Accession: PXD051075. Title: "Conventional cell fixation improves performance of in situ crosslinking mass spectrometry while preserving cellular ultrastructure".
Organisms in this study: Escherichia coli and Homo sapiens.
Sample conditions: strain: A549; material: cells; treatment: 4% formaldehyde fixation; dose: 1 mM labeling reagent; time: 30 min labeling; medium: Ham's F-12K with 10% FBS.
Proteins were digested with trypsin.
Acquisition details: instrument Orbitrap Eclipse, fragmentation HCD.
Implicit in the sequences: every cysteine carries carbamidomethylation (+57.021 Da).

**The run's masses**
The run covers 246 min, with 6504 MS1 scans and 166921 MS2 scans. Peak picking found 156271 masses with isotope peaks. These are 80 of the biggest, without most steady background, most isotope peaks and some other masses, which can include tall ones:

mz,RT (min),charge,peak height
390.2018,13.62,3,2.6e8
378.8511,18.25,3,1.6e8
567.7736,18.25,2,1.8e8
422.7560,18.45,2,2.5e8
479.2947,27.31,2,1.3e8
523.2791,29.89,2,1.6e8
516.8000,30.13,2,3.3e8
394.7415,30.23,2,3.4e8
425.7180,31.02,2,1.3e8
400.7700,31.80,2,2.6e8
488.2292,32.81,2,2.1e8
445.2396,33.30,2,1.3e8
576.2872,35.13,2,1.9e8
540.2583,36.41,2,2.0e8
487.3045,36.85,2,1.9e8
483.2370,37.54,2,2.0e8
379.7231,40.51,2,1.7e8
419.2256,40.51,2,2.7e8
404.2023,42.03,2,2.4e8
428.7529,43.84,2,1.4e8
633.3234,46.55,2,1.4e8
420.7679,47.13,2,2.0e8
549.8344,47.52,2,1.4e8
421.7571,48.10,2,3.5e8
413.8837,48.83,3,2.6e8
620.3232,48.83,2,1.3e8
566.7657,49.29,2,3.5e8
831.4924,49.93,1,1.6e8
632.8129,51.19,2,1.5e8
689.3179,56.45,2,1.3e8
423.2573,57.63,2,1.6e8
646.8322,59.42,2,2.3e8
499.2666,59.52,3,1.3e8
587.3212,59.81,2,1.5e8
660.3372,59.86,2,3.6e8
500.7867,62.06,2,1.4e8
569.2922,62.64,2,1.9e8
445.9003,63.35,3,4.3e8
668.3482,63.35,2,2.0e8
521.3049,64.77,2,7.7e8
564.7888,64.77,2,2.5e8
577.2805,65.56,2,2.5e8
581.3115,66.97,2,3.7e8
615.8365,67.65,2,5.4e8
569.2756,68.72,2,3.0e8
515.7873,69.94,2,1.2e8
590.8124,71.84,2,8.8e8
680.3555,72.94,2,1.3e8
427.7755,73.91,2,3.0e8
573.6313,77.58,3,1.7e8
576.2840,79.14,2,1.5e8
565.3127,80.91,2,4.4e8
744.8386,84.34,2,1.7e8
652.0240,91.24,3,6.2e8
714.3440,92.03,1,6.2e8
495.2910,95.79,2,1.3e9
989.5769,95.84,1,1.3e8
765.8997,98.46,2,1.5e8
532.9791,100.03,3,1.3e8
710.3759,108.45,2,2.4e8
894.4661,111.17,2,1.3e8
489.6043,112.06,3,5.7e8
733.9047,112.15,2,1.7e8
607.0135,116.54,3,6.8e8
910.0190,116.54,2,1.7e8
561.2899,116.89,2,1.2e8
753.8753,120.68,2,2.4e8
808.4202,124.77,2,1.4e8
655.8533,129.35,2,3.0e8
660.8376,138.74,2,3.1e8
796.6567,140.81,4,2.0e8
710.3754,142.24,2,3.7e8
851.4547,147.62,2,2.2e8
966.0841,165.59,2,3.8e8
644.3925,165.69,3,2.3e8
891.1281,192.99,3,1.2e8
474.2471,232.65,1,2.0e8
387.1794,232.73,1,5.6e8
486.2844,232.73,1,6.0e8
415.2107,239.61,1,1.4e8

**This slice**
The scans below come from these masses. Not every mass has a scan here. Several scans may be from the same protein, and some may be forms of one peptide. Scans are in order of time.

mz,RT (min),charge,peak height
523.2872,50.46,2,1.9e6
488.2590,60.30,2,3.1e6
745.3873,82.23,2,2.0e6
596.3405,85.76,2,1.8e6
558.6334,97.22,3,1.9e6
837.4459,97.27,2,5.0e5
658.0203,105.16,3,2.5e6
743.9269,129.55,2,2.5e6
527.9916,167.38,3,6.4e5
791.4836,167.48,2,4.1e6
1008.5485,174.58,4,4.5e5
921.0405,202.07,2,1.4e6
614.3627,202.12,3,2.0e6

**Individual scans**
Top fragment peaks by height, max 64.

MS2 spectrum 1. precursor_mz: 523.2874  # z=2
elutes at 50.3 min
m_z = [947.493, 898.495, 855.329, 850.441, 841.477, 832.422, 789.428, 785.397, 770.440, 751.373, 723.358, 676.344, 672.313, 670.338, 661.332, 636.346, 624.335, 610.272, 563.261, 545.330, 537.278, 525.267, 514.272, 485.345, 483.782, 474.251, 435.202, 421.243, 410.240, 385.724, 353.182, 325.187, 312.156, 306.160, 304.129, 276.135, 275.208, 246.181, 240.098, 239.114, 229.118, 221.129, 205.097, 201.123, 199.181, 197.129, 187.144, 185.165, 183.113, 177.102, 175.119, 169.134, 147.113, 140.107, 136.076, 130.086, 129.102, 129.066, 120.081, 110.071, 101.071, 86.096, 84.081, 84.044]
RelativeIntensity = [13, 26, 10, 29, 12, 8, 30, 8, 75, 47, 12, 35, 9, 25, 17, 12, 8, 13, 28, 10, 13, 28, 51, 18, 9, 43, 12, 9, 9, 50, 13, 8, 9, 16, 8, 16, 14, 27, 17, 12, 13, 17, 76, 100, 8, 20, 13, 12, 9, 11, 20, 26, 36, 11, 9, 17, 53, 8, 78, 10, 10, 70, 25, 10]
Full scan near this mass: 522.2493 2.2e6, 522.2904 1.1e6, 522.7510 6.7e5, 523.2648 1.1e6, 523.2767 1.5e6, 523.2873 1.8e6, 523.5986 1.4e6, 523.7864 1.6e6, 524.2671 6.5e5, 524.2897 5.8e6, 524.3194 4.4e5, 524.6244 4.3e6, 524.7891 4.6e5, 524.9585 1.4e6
Best hit: FGAPQK[+56.0262]DVK (0.90)
Matched peaks: 84.044 (imm Q-NH3), 84.081 (imm K-NH3), 101.071 (imm Q), 120.081 (imm F), 129.102 (y1-H2O), 130.086 (y1-NH3), 147.113 (y1), 177.102 (a2), 205.097 (b2), 246.181 (y2), 276.135 (b3), 385.724 (y6++), 410.240 (internal-PQK[+56.0262]), 421.243 (y7++), 525.267 (internal-PQK[+56.0262]D), 545.330 (y4), 624.335 (internal-PQK[+56.0262]DV), 770.440 (y6), 841.477 (y7), 898.495 (y8)

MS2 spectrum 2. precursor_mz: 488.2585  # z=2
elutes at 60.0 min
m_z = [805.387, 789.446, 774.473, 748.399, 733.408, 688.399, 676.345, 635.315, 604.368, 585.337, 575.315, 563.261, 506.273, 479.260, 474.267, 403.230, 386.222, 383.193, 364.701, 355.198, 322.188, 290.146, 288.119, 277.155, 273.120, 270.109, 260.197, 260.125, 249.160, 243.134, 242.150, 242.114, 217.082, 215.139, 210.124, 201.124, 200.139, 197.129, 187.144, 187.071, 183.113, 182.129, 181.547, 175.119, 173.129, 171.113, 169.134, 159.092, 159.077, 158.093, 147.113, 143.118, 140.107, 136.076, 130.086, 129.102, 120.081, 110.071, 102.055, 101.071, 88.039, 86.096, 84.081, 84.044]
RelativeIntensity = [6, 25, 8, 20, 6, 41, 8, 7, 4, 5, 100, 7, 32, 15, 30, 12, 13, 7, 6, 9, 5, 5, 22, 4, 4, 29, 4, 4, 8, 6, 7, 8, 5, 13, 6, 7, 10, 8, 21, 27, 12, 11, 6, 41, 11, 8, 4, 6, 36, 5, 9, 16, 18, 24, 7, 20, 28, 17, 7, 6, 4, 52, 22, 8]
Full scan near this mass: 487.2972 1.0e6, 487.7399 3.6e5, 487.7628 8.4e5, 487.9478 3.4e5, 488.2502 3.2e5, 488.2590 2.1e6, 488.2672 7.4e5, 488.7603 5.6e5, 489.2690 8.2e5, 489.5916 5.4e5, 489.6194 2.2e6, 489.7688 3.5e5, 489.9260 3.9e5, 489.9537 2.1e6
Best hit: DATLTALDR (0.99)
Matched peaks: 86.096 (imm L/I), 88.039 (a1), 158.093 (y1-NH3), 159.077 (a2), 175.119 (y1), 187.071 (b2), 187.144 (internal-TL-CO), 197.129 (internal-TL-H2O), 215.139 (internal-TL), 260.125 (a3), 270.109 (b3-H2O), 273.120 (y2-NH3), 288.119 (b3), 290.146 (y2), 383.193 (b4-H2O), 386.222 (y7-H2O++), 403.230 (y3), 474.267 (y4), 575.315 (y5), 688.399 (y6), 789.446 (y7)

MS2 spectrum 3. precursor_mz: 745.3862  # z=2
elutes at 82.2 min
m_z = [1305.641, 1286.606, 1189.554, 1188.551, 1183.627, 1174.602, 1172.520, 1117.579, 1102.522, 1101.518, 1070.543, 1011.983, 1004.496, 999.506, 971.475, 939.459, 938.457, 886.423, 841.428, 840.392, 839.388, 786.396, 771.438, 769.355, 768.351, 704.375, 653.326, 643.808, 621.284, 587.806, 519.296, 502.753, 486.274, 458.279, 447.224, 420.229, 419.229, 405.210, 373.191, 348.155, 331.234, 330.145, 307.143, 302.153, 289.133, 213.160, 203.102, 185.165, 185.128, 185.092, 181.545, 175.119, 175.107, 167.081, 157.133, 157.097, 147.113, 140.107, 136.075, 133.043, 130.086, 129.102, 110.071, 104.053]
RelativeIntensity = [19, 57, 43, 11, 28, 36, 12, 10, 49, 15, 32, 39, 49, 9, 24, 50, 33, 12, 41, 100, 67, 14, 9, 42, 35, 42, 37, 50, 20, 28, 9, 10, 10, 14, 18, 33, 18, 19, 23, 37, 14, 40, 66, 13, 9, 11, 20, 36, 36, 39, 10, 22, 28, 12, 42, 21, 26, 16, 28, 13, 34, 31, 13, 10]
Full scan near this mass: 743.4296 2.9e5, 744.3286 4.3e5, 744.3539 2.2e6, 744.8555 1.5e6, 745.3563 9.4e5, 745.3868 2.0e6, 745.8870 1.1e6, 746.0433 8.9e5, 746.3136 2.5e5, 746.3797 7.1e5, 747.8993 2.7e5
Best hit: ALMGLYHGQVLCK (0.99)
Matched peaks: 104.053 (imm M), 110.071 (imm H), 129.102 (y1-H2O), 130.086 (y1-NH3), 133.043 (imm C(cam)), 136.075 (imm Y), 147.113 (y1), 157.133 (a2), 185.128 (b2), 289.133 (y2-H2O), 302.153 (internal-LMG), 307.143 (y2), 373.191 (b4), 420.229 (y3), 458.279 (a5), 486.274 (b5), 502.753 (y8++), 519.296 (y4), 587.806 (y10++), 653.326 (y11++), 704.375 (y6), 786.396 (b7), 841.428 (y7), 971.475 (b9), 1004.496 (y8), 1070.543 (b10), 1117.579 (y9), 1174.602 (y10), 1183.627 (b11), 1305.641 (y11)

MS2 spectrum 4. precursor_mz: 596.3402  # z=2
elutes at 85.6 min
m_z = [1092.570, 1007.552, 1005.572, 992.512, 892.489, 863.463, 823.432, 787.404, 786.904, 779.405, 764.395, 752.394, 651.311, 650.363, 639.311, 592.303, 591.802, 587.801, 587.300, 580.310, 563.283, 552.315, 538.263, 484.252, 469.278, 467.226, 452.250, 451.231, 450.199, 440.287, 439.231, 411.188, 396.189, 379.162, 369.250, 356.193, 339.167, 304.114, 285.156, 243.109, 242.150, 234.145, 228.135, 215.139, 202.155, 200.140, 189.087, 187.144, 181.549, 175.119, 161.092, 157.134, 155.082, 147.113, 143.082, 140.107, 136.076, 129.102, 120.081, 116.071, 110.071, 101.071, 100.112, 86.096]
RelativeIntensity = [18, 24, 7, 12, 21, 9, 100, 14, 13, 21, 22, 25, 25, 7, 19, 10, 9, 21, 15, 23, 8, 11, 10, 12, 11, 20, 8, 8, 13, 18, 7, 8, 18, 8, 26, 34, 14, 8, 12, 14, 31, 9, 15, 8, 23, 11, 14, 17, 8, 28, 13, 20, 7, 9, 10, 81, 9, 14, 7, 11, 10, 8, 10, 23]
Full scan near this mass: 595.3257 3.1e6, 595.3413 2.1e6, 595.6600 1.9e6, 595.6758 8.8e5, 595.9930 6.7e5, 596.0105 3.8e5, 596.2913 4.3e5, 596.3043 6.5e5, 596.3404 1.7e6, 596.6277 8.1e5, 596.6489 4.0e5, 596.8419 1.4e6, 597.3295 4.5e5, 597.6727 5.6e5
Best hit: K[+56.0262]K[+56.0262]ALTSFER (0.90)
Matched peaks: 86.096 (imm L/I), 120.081 (imm F), 157.134 (a1), 175.119 (y1), 369.250 (b2), 440.287 (b3), 451.231 (y3), 538.263 (y4), 639.311 (y5), 752.394 (y6), 823.432 (y7), 1007.552 (y8)

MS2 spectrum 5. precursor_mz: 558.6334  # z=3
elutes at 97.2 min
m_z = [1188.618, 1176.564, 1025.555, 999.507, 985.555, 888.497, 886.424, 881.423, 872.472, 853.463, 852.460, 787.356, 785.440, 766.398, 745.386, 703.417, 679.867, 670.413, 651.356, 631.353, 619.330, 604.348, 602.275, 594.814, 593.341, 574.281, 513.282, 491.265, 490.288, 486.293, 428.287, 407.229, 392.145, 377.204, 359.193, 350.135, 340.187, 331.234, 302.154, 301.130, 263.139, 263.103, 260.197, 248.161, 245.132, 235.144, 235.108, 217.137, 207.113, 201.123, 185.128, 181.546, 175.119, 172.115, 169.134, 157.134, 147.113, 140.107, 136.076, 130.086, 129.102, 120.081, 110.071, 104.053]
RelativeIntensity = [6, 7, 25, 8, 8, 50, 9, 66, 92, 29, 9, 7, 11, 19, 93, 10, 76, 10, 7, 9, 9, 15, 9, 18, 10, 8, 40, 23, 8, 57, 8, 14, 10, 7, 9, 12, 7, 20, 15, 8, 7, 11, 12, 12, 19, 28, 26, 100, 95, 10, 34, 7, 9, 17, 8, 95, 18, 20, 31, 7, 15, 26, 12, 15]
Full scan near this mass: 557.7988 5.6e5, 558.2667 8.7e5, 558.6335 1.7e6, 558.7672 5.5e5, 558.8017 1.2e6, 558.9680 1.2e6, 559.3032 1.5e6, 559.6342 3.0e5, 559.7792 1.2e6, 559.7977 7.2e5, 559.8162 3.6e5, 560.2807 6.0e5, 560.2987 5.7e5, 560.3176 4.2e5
Against scan 3, the neutral mass is about 184.12 Da heavier. Recurring here: that scan's b2 and y1. Moved by the same mass: scan 3's y2 to 491.265 (y3 here), y3 to 604.348 (y4 here), y4 to 703.417 (y5 here), y6 to 888.497 (y7 here), y7 to 1025.555 (y8 here).
Best hit: ALMGLYHGQVLCK[+56.0262]K (0.90)
Matched peaks: 104.053 (imm M), 110.071 (imm H), 129.102 (y1-H2O), 130.086 (y1-NH3), 136.076 (imm Y), 147.113 (y1), 157.134 (a2), 185.128 (b2), 302.154 (internal-LMG), 331.234 (y2), 491.265 (y3), 513.282 (y8++), 594.814 (y9++), 604.348 (y4), 651.356 (y10++), 679.867 (y11++), 703.417 (y5), 745.386 (y12++), 888.497 (y7), 1025.555 (y8), 1188.618 (y9)

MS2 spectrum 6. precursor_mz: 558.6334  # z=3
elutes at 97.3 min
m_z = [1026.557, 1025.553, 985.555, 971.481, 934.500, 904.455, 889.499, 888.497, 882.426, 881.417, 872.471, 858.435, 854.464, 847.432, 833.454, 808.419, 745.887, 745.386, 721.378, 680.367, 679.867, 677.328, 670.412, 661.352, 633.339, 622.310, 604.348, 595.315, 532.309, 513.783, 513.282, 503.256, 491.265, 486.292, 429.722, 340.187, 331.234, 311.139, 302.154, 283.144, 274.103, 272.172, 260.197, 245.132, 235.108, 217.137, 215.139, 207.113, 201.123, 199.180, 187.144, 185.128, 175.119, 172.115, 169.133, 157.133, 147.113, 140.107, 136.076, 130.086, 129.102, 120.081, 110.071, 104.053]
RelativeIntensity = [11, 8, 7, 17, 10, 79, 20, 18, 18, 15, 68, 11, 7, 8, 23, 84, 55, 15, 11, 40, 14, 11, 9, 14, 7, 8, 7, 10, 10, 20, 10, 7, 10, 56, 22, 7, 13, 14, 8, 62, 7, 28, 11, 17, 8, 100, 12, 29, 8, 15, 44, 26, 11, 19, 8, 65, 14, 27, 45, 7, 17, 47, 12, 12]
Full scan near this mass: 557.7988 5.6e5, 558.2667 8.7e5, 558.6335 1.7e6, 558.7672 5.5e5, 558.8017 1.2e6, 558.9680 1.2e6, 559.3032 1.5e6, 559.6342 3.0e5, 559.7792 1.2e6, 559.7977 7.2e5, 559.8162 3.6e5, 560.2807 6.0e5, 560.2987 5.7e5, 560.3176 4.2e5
The same precursor as scan 5 and at about the same time. Recurring here: that scan's y2, y3, y4, y7, y8, y8++, y11++ and y12++.
Best hit: ALMGLYHGQVLCK[+56.0262]K (0.75)
Matched peaks: 104.053 (imm M), 110.071 (imm H), 129.102 (y1-H2O), 130.086 (y1-NH3), 136.076 (imm Y), 147.113 (y1), 157.133 (a2), 185.128 (b2), 302.154 (internal-LMG), 331.234 (y2), 491.265 (y3), 513.282 (y8++), 604.348 (y4), 679.867 (y11++), 745.386 (y12++), 888.497 (y7), 889.499 (y7 13C), 971.481 (b9), 1025.553 (y8)

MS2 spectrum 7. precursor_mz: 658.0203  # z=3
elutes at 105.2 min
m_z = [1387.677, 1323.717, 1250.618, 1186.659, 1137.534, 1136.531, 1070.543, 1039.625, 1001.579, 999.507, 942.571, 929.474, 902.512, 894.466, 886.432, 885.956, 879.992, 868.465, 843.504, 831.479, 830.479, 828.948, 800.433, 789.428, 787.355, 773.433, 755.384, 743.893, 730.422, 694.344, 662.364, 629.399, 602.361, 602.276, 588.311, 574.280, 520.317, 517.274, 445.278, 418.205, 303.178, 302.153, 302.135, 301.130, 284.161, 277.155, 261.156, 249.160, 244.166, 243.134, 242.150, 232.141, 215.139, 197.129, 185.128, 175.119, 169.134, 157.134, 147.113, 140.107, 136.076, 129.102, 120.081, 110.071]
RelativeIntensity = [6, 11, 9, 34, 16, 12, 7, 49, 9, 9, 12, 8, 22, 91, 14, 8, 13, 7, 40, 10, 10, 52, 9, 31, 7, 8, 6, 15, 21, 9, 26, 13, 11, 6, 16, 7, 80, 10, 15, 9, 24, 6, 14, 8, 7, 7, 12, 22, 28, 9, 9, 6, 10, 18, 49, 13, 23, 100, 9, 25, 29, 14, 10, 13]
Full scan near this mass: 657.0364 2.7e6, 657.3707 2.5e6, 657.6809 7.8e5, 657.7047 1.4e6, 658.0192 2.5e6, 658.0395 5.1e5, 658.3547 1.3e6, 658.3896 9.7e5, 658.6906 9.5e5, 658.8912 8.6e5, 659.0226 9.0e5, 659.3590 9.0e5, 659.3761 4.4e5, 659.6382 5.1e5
Relative to scan 5, this peptide measures about 298.16 Da heavier. The peaks in common include that scan's b2 and y1. Moved by the same mass: that scan's y2 to 629.399 (y4 here), y3 to 789.428 (y5 here), y4 to 902.512 (y6 here), y5 to 1001.579 (y7 here), y7 to 1186.659 (y9 here).
Best hit: ALMGLYHGQVLCK[+56.0262]K[+56.0262]NK (0.90)
Matched peaks: 110.071 (imm H), 129.102 (y1-H2O), 136.076 (imm Y), 147.113 (y1), 157.134 (a2), 185.128 (b2), 249.160 (internal-LY-CO), 261.156 (y2), 277.155 (internal-LY), 301.130 (internal-YH), 302.153 (internal-LMG), 445.278 (y3), 629.399 (y4), 662.364 (y10++), 743.893 (y11++), 755.384 (b13-H2O++), 789.428 (y5), 800.433 (y12++), 828.948 (y13++), 885.956 (y14-NH3++), 894.466 (y14++), 902.512 (y6), 1001.579 (y7), 1070.543 (b10), 1186.659 (y9), 1323.717 (y10)

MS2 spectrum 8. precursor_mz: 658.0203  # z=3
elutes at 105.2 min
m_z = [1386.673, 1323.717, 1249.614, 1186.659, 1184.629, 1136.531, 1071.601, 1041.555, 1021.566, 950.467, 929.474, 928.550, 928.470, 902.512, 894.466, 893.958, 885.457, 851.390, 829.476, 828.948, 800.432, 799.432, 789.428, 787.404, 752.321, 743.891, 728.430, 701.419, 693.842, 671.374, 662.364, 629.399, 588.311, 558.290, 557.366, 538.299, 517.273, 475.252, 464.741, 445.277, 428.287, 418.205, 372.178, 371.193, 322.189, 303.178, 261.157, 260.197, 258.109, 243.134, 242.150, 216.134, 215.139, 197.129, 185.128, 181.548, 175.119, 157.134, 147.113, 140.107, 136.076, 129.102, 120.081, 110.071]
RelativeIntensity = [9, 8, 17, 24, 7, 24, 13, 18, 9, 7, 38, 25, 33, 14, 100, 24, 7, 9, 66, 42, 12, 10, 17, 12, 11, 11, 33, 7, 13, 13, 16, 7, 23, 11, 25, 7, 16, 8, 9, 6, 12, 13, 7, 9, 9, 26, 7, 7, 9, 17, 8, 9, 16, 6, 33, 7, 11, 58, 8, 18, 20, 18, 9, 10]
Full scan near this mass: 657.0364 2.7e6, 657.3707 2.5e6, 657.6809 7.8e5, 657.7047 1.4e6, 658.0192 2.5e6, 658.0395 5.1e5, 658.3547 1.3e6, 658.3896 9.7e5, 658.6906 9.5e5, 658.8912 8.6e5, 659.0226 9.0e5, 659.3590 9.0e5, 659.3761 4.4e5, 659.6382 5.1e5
The same precursor as scan 7 and at about the same time. Shared peaks include scan 7's y6, y9, y10, y10++, y11++, y12++, y13++ and y14++.
Best hit: ALMGLYHGQVLCK[+56.0262]K[+56.0262]NK (0.90)
Matched peaks: 110.071 (imm H), 129.102 (y1-H2O), 136.076 (imm Y), 147.113 (y1), 157.134 (a2), 185.128 (b2), 261.157 (y2), 445.277 (y3), 629.399 (y4), 662.364 (y10++), 743.891 (y11++), 789.428 (y5), 800.432 (y12++), 828.948 (y13++), 894.466 (y14++), 902.512 (y6), 1186.659 (y9), 1323.717 (y10)

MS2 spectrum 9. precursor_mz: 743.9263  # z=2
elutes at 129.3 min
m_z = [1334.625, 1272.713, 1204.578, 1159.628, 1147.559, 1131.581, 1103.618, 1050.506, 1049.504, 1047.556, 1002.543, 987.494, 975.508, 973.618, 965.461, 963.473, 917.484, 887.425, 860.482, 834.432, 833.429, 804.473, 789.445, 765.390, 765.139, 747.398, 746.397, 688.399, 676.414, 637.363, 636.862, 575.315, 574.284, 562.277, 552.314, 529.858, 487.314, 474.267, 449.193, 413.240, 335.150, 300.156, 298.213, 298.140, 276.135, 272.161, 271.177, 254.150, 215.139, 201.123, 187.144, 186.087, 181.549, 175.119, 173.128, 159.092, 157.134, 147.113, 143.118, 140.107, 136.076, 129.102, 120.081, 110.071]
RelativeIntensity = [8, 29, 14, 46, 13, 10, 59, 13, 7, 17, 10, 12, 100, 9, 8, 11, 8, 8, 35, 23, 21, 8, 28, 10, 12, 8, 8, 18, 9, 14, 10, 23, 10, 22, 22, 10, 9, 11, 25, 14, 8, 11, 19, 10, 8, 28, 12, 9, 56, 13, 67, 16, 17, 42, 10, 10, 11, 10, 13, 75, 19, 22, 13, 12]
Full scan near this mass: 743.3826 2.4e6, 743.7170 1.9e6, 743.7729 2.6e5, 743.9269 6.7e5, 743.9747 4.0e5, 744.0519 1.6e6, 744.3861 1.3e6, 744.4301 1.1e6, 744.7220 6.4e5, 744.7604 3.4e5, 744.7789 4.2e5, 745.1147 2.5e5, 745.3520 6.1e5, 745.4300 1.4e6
Relative to scan 2, this peptide measures about 511.34 Da heavier. Shared peaks include scan 2's y1, y4, y5, y6 and y7.
Best hit: TILK[+56.0262]DATLTALDR (0.90)
Matched peaks: 175.119 (y1), 187.144 (a2), 215.139 (b2), 300.156 (internal-ALD), 413.240 (internal-LK[+56.0262]D), 474.267 (y4), 575.315 (y5), 636.862 (y11++), 637.363 (y11++ 13C), 688.399 (y6), 789.445 (y7), 860.482 (y8), 975.508 (y9), 1159.628 (y10), 1272.713 (y11)

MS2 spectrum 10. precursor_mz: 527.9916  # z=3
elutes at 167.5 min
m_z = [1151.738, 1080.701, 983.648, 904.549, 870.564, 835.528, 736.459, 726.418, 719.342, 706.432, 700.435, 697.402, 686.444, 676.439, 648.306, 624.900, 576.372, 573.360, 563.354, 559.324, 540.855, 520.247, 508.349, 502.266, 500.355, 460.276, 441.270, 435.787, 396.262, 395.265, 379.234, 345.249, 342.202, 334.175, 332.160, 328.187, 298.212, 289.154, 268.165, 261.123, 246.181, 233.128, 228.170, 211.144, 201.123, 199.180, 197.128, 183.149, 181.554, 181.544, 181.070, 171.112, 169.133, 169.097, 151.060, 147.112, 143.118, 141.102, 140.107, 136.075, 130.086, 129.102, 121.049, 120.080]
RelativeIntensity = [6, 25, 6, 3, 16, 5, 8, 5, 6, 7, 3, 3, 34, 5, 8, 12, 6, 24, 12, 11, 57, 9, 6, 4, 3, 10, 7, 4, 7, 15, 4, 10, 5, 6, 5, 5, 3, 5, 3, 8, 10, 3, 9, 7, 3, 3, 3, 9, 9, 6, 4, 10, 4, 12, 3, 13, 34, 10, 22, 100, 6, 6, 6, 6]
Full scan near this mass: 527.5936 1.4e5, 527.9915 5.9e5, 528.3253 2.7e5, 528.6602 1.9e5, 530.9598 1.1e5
Best hit: GLYPAPLK[+56.0262]IIDVVK (0.90)
Matched peaks: 129.102 (y1-H2O), 130.086 (y1-NH3), 136.075 (imm Y), 141.102 (internal-PA-CO), 143.118 (a2), 147.112 (y1), 169.097 (internal-PA), 171.112 (b2), 183.149 (internal-PL-CO), 211.144 (internal-PL), 228.170 (y2-H2O), 233.128 (internal-YP-CO), 246.181 (y2), 261.123 (internal-YP), 298.212 (internal-LK[+56.0262]), 328.187 (internal-IDV), 332.160 (internal-YPA), 334.175 (b3), 342.202 (internal-IID), 345.249 (y3), 379.234 (internal-PAPL), 395.265 (internal-PLK[+56.0262]), 435.787 (y7++), 441.270 (internal-IIDV), 460.276 (y4), 502.266 (b5), 508.349 (internal-PLK[+56.0262]I), 540.855 (y9++), 563.354 (internal-PAPLK[+56.0262]), 573.360 (y5), 576.372 (y10++), 624.900 (y11++), 676.439 (internal-PAPLK[+56.0262]I), 686.444 (y6), 706.432 (y12++), 736.459 (internal-PLK[+56.0262]IID), 870.564 (y7), 983.648 (y8), 1080.701 (y9), 1151.738 (y10)

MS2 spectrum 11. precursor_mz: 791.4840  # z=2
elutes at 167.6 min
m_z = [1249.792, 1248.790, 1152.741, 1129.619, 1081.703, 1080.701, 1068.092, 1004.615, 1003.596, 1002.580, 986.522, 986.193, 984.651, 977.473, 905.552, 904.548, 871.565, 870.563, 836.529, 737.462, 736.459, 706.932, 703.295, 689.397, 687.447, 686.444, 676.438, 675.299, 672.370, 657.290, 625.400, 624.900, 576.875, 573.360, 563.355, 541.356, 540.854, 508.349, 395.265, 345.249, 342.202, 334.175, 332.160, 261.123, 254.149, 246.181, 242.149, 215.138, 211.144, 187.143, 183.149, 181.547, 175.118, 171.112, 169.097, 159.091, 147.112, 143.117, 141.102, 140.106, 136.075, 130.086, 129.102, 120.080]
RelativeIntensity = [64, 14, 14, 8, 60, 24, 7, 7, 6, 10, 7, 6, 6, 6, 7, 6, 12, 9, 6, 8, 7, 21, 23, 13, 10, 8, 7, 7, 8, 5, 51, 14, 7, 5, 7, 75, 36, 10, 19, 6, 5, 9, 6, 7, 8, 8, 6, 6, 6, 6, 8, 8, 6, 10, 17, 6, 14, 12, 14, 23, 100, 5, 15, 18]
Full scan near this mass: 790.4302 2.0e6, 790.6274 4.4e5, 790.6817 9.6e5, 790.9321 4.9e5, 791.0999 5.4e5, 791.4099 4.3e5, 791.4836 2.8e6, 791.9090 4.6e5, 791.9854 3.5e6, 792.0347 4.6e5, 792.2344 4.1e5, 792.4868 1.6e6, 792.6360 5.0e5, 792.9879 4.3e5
Same neutral mass as scan 10, at another charge and at about the same time. The peaks in common include scan 10's y2, y3, y5, y6, y7, y9, y9++ and y11++.
Best hit: GLYPAPLK[+56.0262]IIDVVK (0.90)
Matched peaks: 129.102 (y1-H2O), 130.086 (y1-NH3), 136.075 (imm Y), 143.117 (a2), 147.112 (y1), 171.112 (b2), 246.181 (y2), 332.160 (internal-YPA), 334.175 (b3), 342.202 (internal-IID), 345.249 (y3), 395.265 (internal-PLK[+56.0262]), 508.349 (internal-PLK[+56.0262]I), 540.854 (y9++), 563.355 (internal-PAPLK[+56.0262]), 573.360 (y5), 624.900 (y11++), 676.438 (internal-PAPLK[+56.0262]I), 686.444 (y6), 736.459 (internal-PLK[+56.0262]IID), 870.563 (y7), 1080.701 (y9), 1248.790 (y11)

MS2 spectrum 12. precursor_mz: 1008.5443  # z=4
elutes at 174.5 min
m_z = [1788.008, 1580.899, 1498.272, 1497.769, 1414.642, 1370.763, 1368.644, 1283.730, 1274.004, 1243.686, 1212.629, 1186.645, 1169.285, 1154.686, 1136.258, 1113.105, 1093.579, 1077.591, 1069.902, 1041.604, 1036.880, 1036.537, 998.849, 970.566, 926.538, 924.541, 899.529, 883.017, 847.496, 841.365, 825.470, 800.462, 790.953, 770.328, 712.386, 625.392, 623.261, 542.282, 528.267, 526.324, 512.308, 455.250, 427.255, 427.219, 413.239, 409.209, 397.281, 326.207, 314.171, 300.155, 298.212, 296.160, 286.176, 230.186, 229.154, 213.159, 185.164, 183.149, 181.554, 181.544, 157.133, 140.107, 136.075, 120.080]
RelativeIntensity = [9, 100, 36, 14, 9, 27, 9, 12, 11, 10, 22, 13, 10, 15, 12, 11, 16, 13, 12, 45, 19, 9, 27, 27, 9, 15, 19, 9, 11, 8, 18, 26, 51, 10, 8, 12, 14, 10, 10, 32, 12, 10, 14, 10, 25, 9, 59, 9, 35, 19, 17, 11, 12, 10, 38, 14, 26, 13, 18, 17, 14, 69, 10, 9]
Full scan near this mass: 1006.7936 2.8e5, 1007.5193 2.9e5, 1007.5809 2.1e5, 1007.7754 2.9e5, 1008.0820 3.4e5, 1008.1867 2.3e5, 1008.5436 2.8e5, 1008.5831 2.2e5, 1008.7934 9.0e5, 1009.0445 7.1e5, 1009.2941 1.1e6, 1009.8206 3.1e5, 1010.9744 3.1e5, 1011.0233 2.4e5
Best hit: VLK[+56.0262]EVEAVIPDHCIFASNTSALPISEIAAVSK[+56.0262]RPEK (0.90)
Matched peaks: 120.080 (imm F), 185.164 (a2), 213.159 (b2), 286.176 (internal-K[+56.0262]E-CO), 296.160 (internal-K[+56.0262]E-H2O), 298.212 (internal-LK[+56.0262]), 300.155 (internal-VEA), 314.171 (internal-K[+56.0262]E), 397.281 (b3), 413.239 (b7++), 427.219 (internal-PISE), 427.255 (internal-LK[+56.0262]E), 526.324 (b4), 542.282 (internal-K[+56.0262]EVE), 623.261 (internal-PDHCI), 625.392 (b5), 770.328 (internal-PDHCIF), 790.953 (y14++), 800.462 (y6), 825.470 (b7), 847.496 (y15++), 883.017 (y16++), 899.529 (y7), 924.541 (b8), 926.538 (y17++), 970.566 (y8), 998.849 (y27+++), 1036.537 (y28+++), 1036.880 (y28+++ 13C), 1041.604 (y9), 1077.591 (y20++), 1113.105 (y21++), 1136.258 (y31+++), 1154.686 (y10), 1169.285 (y32+++), 1186.645 (y22++), 1283.730 (y11), 1370.763 (y12), 1497.769 (y27++), 1498.272 (y27++ 13C), 1580.899 (y14)

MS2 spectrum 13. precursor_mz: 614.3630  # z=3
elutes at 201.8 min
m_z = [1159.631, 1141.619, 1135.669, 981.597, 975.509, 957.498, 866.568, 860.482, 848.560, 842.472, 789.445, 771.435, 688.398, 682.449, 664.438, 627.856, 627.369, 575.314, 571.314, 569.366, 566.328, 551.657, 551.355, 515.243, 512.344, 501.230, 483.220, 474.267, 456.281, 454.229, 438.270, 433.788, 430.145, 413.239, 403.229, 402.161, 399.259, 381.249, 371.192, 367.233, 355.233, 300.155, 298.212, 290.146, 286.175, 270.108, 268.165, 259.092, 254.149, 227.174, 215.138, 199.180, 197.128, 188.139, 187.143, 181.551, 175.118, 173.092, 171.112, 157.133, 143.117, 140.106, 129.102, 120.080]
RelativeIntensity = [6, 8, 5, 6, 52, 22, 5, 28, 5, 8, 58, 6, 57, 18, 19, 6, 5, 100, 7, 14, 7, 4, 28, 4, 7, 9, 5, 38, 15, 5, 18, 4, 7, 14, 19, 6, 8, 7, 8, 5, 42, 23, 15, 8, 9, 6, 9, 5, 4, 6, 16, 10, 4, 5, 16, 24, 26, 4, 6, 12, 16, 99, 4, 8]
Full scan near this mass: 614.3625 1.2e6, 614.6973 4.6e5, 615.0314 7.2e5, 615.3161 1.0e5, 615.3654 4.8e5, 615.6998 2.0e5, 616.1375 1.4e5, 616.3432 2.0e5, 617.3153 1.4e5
Against scan 9, the neutral mass is about 354.23 Da heavier. Shared peaks include scan 9's y1, y4, y5, y6, y7, y8, y9 and y10. Shifted by that mass: that scan's b2 to 569.366 (b5 here).
Best hit: GLK[+56.0262]TILK[+56.0262]DATLTALDR (0.90)
Matched peaks: 143.117 (a2), 171.112 (b2), 173.092 (internal-AT), 175.118 (y1), 187.143 (internal-TI-CO), 197.128 (internal-TI-H2O), 199.180 (internal-IL-CO), 215.138 (internal-TI), 227.174 (internal-IL), 268.165 (internal-K[+56.0262]T-H2O), 286.175 (internal-K[+56.0262]T), 290.146 (y2), 298.212 (internal-LK[+56.0262]), 300.155 (internal-K[+56.0262]D), 355.233 (b3), 371.192 (internal-K[+56.0262]DA), 381.249 (internal-LK[+56.0262]T-H2O), 399.259 (internal-LK[+56.0262]T), 403.229 (y3), 413.239 (internal-LK[+56.0262]D), 433.788 (b7++), 438.270 (b4-H2O), 456.281 (b4), 474.267 (y4), 512.344 (internal-LK[+56.0262]TI), 551.355 (b5-H2O), 569.366 (b5), 571.314 (y10-H2O++), 575.314 (y5), 627.856 (y11-H2O++), 664.438 (b6-H2O), 682.449 (b6), 688.398 (y6), 771.435 (y7-H2O), 789.445 (y7), 842.472 (y8-H2O), 848.560 (b7-H2O), 860.482 (y8), 866.568 (b7), 957.498 (y9-H2O), 975.509 (y9), 981.597 (b8), 1135.669 (b10-H2O), 1141.619 (y10-H2O), 1159.631 (y10)

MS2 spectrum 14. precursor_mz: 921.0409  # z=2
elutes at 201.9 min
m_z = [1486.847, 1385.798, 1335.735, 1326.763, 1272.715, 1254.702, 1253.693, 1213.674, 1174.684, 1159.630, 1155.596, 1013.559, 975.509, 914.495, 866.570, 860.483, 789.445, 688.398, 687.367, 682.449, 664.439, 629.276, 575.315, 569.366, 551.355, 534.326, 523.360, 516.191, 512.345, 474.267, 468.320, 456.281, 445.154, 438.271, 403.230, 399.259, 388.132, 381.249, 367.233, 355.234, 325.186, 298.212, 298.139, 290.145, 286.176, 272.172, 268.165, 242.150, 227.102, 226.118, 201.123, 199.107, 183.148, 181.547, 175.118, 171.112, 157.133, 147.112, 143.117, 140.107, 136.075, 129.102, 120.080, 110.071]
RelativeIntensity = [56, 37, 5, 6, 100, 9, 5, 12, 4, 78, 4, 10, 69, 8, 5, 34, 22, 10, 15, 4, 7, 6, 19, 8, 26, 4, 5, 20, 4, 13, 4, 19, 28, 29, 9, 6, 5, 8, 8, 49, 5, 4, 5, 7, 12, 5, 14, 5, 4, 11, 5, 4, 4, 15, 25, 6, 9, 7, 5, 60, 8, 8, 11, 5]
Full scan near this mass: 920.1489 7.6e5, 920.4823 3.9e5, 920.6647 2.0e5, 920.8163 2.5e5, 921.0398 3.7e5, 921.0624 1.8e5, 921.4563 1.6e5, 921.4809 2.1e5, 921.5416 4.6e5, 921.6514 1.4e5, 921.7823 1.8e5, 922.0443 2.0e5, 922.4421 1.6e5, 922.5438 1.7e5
The same neutral mass as scan 13, at another charge and at about the same time. Recurring here: that scan's y3, y4, y5, y6, y7, y8, y9 and y10.
Best hit: GLK[+56.0262]TILK[+56.0262]DATLTALDR (0.90)
Matched peaks: 143.117 (a2), 171.112 (b2), 175.118 (y1), 268.165 (internal-K[+56.0262]T-H2O), 286.176 (internal-K[+56.0262]T), 290.145 (y2), 298.212 (internal-LK[+56.0262]), 355.234 (b3), 381.249 (internal-LK[+56.0262]T-H2O), 399.259 (internal-LK[+56.0262]T), 403.230 (y3), 438.271 (b4-H2O), 456.281 (b4), 474.267 (y4), 512.345 (internal-LK[+56.0262]TI), 551.355 (b5-H2O), 569.366 (b5), 575.315 (y5), 664.439 (b6-H2O), 682.449 (b6), 688.398 (y6), 789.445 (y7), 860.483 (y8), 866.570 (b7), 975.509 (y9), 1159.630 (y10), 1254.702 (y11-H2O), 1272.715 (y11), 1385.798 (y12), 1486.847 (y13)

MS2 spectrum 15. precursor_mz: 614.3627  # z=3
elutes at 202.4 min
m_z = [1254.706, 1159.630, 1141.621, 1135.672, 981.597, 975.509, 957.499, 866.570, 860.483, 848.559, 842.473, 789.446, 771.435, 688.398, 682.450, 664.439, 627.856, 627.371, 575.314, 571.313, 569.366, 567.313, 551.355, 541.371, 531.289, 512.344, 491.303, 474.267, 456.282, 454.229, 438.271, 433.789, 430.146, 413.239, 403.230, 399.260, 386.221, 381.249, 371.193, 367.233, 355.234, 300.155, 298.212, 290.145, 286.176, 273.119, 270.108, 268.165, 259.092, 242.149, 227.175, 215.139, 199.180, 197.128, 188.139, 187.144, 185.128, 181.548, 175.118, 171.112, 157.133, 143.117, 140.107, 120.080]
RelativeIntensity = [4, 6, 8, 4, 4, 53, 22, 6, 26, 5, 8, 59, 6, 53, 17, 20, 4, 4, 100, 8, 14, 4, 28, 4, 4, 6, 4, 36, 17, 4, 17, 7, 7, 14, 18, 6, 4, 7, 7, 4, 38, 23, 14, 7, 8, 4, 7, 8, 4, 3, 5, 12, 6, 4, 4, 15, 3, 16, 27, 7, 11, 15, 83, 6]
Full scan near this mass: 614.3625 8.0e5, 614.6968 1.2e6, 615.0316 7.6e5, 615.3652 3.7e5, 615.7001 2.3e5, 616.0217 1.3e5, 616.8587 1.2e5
Same precursor as scan 13. Shared peaks include that scan's y3, y4, y5, y6, y7, y8, y9 and y10.
Best hit: GLK[+56.0262]TILK[+56.0262]DATLTALDR (0.90)
Matched peaks: 143.117 (a2), 157.133 (internal-AL-CO), 171.112 (b2), 175.118 (y1), 185.128 (internal-AL), 187.144 (internal-TI-CO), 197.128 (internal-TI-H2O), 199.180 (internal-IL-CO), 215.139 (internal-TI), 227.175 (internal-IL), 268.165 (internal-K[+56.0262]T-H2O), 273.119 (y2-NH3), 286.176 (internal-K[+56.0262]T), 290.145 (y2), 298.212 (internal-LK[+56.0262]), 300.155 (internal-K[+56.0262]D), 355.234 (b3), 371.193 (internal-K[+56.0262]DA), 381.249 (internal-LK[+56.0262]T-H2O), 386.221 (y7-H2O++), 399.260 (internal-LK[+56.0262]T), 403.230 (y3), 413.239 (internal-LK[+56.0262]D), 433.789 (b7++), 438.271 (b4-H2O), 456.282 (b4), 474.267 (y4), 491.303 (b8++), 512.344 (internal-LK[+56.0262]TI), 541.371 (a5), 551.355 (b5-H2O), 569.366 (b5), 571.313 (y10-H2O++), 575.314 (y5), 627.856 (y11-H2O++), 664.439 (b6-H2O), 682.450 (b6), 688.398 (y6), 771.435 (y7-H2O), 789.446 (y7), 842.473 (y8-H2O), 848.559 (b7-H2O), 860.483 (y8), 866.570 (b7), 957.499 (y9-H2O), 975.509 (y9), 981.597 (b8), 1135.672 (b10-H2O), 1141.621 (y10-H2O), 1159.630 (y10), 1254.706 (y11-H2O)

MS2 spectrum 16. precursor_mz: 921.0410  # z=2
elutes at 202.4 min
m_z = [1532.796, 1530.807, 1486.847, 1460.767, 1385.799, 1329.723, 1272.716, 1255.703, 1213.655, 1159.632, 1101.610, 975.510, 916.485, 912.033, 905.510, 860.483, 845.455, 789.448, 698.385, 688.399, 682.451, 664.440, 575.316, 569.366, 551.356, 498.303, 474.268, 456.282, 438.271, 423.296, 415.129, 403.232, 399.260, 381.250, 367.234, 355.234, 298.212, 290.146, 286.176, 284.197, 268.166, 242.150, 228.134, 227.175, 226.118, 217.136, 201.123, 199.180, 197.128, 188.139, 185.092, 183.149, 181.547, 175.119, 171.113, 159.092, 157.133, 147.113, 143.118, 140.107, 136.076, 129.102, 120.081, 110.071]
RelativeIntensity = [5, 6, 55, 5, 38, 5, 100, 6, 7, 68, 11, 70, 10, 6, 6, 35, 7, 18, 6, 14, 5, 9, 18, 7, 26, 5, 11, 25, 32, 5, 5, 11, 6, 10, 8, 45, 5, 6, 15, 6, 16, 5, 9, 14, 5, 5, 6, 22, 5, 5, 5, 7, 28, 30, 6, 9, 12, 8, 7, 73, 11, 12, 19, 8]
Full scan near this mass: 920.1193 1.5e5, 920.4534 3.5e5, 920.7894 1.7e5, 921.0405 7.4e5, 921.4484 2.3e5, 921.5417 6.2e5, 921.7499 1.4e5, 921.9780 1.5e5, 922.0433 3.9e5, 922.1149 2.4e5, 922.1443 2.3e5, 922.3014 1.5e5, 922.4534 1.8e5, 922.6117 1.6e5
Same precursor as scan 14. The peaks in common include scan 14's y6, y7, y8, y9, y10, y11, y12 and y13.
Best hit: GLK[+56.0262]TILK[+56.0262]DATLTALDR (0.90)
Matched peaks: 143.118 (a2), 171.113 (b2), 175.119 (y1), 199.180 (internal-IL-CO), 227.175 (internal-IL), 268.166 (internal-K[+56.0262]T-H2O), 286.176 (internal-K[+56.0262]T), 290.146 (y2), 298.212 (internal-LK[+56.0262]), 355.234 (b3), 381.250 (internal-LK[+56.0262]T-H2O), 399.260 (internal-LK[+56.0262]T), 403.232 (y3), 438.271 (b4-H2O), 456.282 (b4), 474.268 (y4), 551.356 (b5-H2O), 569.366 (b5), 575.316 (y5), 664.440 (b6-H2O), 682.451 (b6), 688.399 (y6), 789.448 (y7), 860.483 (y8), 912.033 (parent-H2O++), 975.510 (y9), 1159.632 (y10), 1272.716 (y11), 1385.799 (y12), 1486.847 (y13)

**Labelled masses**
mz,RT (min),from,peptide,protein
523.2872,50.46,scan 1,FGAPQK[+56.0262]DVK,HADHA
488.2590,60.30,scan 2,DATLTALDR,HADHA
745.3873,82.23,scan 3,ALMGLYHGQVLCK,HADHA
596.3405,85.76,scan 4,K[+56.0262]K[+56.0262]ALTSFER,HADHA
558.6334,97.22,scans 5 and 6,ALMGLYHGQVLCK[+56.0262]K,HADHA
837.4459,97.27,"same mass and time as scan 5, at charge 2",ALMGLYHGQVLCK[+56.0262]K,HADHA
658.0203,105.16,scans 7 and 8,ALMGLYHGQVLCK[+56.0262]K[+56.0262]NK,HADHA
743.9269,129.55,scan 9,TILK[+56.0262]DATLTALDR,HADHA
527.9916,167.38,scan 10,GLYPAPLK[+56.0262]IIDVVK,HADHA
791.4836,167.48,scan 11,GLYPAPLK[+56.0262]IIDVVK,HADHA
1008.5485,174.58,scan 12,VLK[+56.0262]EVEAVIPDHCIFASNTSALPISEIAAVSK[+56.0262]RPEK,HADHA
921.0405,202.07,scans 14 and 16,GLK[+56.0262]TILK[+56.0262]DATLTALDR,HADHA
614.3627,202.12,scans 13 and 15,GLK[+56.0262]TILK[+56.0262]DATLTALDR,HADHA

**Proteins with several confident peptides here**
- Scans 1, 2, 3, 4, 5, 7, 8, 9, 10, 11, 12, 13, 14, 15 and 16: 10 peptides of Trifunctional enzyme subunit alpha, mitochondrial (HADHA, P40939). These scans cover residues 296-309, 338-362, 384-399, 414-422 and 458-493 of its 763 residues. Scan 6 may belong here too.